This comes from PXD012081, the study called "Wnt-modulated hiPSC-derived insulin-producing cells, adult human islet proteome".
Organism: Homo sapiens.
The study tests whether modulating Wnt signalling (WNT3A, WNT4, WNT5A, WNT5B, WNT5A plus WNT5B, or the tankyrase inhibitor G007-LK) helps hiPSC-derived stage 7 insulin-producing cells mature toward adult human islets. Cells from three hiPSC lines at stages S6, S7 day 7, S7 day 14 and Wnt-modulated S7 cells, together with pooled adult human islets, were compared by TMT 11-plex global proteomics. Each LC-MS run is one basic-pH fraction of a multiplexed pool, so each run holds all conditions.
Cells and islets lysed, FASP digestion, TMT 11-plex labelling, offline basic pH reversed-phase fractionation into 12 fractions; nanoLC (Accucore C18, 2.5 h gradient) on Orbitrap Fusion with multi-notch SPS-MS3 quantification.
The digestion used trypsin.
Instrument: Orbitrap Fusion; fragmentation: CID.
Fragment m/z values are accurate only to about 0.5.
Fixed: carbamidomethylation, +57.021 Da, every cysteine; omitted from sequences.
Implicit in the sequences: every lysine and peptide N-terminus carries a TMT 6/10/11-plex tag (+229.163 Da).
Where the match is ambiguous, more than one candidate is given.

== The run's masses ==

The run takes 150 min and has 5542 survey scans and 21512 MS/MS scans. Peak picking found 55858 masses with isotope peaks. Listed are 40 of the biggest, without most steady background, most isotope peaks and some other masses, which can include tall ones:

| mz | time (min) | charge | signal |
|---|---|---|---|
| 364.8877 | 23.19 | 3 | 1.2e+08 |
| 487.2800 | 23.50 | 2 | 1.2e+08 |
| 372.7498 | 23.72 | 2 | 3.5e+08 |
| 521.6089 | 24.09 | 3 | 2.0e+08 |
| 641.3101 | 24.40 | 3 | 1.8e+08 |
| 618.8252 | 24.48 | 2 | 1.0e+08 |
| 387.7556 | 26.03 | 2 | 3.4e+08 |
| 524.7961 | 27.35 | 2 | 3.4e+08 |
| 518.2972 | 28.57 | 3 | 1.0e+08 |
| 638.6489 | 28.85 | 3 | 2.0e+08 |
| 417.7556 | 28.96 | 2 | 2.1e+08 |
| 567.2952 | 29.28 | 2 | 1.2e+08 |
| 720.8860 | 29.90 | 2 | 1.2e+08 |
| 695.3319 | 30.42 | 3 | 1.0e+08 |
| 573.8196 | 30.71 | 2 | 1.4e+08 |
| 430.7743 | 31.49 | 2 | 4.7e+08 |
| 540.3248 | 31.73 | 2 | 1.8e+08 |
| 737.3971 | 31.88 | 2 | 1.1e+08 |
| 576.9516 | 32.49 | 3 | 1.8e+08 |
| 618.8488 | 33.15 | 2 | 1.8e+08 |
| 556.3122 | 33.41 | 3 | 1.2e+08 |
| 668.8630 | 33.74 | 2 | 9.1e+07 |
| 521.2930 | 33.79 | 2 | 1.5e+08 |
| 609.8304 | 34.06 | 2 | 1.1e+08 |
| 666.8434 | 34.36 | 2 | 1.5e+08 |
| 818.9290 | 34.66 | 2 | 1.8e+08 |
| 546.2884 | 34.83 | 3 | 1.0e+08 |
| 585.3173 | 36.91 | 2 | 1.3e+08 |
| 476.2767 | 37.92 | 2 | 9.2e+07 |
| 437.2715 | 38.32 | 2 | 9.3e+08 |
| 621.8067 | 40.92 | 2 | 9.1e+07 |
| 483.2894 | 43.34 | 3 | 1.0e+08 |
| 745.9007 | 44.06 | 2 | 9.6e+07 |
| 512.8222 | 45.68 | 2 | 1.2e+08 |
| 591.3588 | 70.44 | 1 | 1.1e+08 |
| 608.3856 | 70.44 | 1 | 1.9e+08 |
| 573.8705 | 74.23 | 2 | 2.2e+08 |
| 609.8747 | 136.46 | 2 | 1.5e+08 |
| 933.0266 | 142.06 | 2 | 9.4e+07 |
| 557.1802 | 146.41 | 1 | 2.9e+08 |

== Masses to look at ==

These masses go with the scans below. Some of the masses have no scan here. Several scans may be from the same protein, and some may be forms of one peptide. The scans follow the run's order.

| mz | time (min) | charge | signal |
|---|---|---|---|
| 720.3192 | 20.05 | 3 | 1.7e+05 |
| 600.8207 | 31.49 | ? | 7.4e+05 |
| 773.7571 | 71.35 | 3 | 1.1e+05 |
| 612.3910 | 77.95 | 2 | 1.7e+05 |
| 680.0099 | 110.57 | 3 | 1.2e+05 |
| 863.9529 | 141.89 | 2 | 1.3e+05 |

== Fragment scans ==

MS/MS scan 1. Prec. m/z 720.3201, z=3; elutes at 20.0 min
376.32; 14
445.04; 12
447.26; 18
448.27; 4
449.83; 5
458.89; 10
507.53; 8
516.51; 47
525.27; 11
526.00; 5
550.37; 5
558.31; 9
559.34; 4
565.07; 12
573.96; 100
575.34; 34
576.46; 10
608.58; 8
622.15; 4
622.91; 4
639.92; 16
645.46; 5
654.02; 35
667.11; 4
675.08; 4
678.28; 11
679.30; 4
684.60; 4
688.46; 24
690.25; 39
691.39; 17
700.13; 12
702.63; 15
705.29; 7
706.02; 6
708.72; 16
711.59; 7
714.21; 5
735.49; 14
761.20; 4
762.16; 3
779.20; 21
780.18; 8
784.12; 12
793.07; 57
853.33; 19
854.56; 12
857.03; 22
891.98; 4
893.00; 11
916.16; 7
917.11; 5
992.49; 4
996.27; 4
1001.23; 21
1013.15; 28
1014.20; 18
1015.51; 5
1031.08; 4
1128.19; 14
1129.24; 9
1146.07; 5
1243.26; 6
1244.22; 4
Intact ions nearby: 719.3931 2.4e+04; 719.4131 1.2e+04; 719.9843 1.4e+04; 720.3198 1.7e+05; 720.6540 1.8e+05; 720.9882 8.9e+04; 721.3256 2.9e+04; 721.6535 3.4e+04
Peak annotations: 376.32 = y1 +K | 447.26 = y2 +A | 575.34 = y3 +Q | 690.25 = y4 +D | 853.33 = y5 +Y | 1243.26 = y8 +DN[Deamidated]C | 622.15 = y8 2+ | 678.28 = b3 +CCQ | 779.20 = b4 +T | 916.16 = b5 +H | 458.89 = b5 2+ | 516.51 = b6 2+ +D | 573.96 = b7 2+ +N[Deamidated] | 654.02 = b8 2+ +C | 735.49 = b9 2+ +Y | 793.07 = b10 2+ +D | 857.03 = b11 2+ +Q | 558.31 = y3-NH3 | 761.20 = b4-H2O | 1013.15 = y6 or b6-H2O | 1128.19 = y7 or b7-H2O | 448.27 = y2 isotope | 559.34 = y3-NH3 isotope | 576.46 = y3 isotope | 679.30 = b3 isotope | 691.39 = y4 isotope | 780.18 = b4 isotope | 917.11 = b5 isotope | 1244.22 = y8 isotope
Ranked matches:
1) CCQTHDN[Deamidated]CYDQAK 98%

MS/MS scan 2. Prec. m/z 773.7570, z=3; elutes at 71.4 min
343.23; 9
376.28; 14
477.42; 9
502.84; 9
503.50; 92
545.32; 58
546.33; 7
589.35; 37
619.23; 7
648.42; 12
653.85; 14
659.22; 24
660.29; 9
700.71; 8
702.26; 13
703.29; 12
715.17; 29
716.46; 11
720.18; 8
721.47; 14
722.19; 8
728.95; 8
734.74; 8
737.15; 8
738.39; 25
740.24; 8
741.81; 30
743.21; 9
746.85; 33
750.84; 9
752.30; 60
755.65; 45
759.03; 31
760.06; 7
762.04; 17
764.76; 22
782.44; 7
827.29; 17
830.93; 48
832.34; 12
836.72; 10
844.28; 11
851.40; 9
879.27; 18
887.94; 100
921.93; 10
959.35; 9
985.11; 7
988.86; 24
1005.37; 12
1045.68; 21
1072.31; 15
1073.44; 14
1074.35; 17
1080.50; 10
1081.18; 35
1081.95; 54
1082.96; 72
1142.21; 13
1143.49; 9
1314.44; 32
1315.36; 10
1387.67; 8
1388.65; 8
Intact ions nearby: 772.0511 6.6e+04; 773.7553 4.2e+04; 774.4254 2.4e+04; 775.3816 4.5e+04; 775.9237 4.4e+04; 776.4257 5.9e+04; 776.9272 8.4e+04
Peak annotations: 376.28 = y1 +K | 477.42 = y2 +T | 648.42 = y4 +GN | 1005.37 = y5 +K | 503.50 = y5 2+ | 589.35 = y7 2+ +GD | 653.85 = y8 2+ +E | 746.85 = y9 2+ +W | 782.44 = y10 2+ +A | 830.93 = y11 2+ +P | 887.94 = y12 2+ +N | 988.86 = y14 2+ +SD | 343.23 = b1 +L | 545.32 = b3 +SD | 659.22 = b4 +N | 827.29 = b6 +PA | 1314.44 = b10 | 836.72 = b11 2+ +K | 921.93 = b13 2+ +GN | 546.33 = b3 isotope | 660.29 = b4 isotope | 1315.36 = b10 isotope
Ranked matches:
1) LSDNPAWEGDKGNTK 99%

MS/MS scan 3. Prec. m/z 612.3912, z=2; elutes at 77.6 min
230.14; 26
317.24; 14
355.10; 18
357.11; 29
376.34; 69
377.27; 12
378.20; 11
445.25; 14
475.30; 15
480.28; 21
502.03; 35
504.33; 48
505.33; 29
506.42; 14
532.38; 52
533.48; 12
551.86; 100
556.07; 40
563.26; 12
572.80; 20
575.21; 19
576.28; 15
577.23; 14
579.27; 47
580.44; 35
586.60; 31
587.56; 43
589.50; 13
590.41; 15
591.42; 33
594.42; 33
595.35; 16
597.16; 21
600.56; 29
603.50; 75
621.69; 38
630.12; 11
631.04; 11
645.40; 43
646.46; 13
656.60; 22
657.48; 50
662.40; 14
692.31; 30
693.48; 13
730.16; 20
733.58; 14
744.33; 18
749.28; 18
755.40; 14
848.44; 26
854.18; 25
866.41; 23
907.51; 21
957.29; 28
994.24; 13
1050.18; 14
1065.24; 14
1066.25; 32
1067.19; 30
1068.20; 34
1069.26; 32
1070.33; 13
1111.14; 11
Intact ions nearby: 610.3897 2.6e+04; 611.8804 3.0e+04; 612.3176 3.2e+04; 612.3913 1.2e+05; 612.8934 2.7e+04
Peak annotations: 376.34 = y1 +K | 475.30 = y2 +V | 532.38 = y3 +G | 645.40 = y4 +L | 744.33 = y5 +V | 907.51 = y6 +Y | 317.24 = b1 +S | 480.28 = b2 +Y | 579.27 = b3 +V | 692.31 = b4 +L | 749.28 = b5 +G | 848.44 = b6 +V | 603.50 = p-H2O 2+ | 377.27 = y1 isotope | 533.48 = y3 isotope | 646.46 = y4 isotope | 693.48 = b4 isotope
Ranked matches:
1) SYVLGVK 99%

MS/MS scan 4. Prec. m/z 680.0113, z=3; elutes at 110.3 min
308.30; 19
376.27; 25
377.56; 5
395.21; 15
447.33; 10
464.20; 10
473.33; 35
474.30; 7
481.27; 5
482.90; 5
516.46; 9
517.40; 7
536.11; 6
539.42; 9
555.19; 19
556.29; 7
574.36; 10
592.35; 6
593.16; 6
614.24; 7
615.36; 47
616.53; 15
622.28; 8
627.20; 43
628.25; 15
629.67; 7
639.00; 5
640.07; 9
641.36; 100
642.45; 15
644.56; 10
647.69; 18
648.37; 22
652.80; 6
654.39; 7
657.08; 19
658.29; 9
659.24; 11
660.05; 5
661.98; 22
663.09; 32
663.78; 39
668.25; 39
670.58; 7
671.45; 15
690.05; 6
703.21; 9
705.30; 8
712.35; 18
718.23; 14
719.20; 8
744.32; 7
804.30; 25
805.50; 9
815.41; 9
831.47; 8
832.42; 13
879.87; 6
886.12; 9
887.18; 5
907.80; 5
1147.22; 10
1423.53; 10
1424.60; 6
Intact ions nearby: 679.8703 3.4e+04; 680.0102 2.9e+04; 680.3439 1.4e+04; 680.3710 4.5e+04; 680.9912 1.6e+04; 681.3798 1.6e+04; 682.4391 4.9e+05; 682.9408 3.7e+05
Peak annotations: 376.27 = y1 +K | 447.33 = y2 +A | 615.36 = y4 +PA | 308.30 = y4 2+ | 744.32 = y5 +E | 539.42 = y8 2+ +ADF | 668.25 = y10 2+ +EE | 832.42 = b5 | 574.36 = b8 2+ +EAD | 647.69 = b9 2+ +F | 1423.53 = b10 +E | 712.35 = b10 2+ | 831.47 = y13-H2O 2+ | 614.24 = b3-H2O | 639.00 = b9-H2O 2+ | 703.21 = b4 or b10-H2O 2+ | 616.53 = y4 isotope | 1424.60 = b10 isotope
Ranked matches:
1) ESWAEEADFEPAAK 99%

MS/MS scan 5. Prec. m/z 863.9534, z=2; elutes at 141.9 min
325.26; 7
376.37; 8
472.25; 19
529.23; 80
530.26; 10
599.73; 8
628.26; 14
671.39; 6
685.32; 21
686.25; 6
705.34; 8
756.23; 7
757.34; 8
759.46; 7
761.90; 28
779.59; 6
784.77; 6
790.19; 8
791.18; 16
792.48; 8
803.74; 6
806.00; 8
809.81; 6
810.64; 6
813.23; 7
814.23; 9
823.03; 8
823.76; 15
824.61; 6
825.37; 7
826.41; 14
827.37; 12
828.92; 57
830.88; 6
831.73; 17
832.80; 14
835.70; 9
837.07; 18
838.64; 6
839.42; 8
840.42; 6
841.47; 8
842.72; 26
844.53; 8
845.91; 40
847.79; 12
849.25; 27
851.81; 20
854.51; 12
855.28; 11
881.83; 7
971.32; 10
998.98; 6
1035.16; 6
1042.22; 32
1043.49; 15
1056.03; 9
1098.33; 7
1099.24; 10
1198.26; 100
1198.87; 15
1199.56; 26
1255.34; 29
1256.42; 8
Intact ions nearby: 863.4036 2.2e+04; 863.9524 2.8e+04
Peak annotations: 472.25 = y5 | 529.23 = y6 +G | 628.26 = y7 +V | 685.32 = y8 +G | 756.23 = y9 +A | 671.39 = b4 | 971.32 = b7 +GNE | 825.37 = b6-NH3 | 530.26 = y6 isotope | 686.25 = y8 isotope
Ranked matches:
1) VWGVGNEAGVGPGLGE 99%

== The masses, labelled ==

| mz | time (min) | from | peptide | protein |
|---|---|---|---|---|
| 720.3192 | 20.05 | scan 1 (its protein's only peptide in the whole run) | CCQTHDN[Deamidated]CYDQAK | PLA2G1B (rests on one peptide) |
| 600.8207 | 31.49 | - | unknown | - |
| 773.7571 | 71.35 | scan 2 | LSDNPAWEGDKGNTK | RTF2 |
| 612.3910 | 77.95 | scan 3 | SYVLGVK | ZNF618 |
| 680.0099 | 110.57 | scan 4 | ESWAEEADFEPAAK | ZNF618 |
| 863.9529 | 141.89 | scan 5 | VWGVGNEAGVGPGLGE | HSD17B12 |

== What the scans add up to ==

- Scans 3 and 4: 2 peptides of Zinc finger protein 618 (ZNF618, Q5T7W0). These scans cover residues 578-584 and 838-851 of its 954 residues.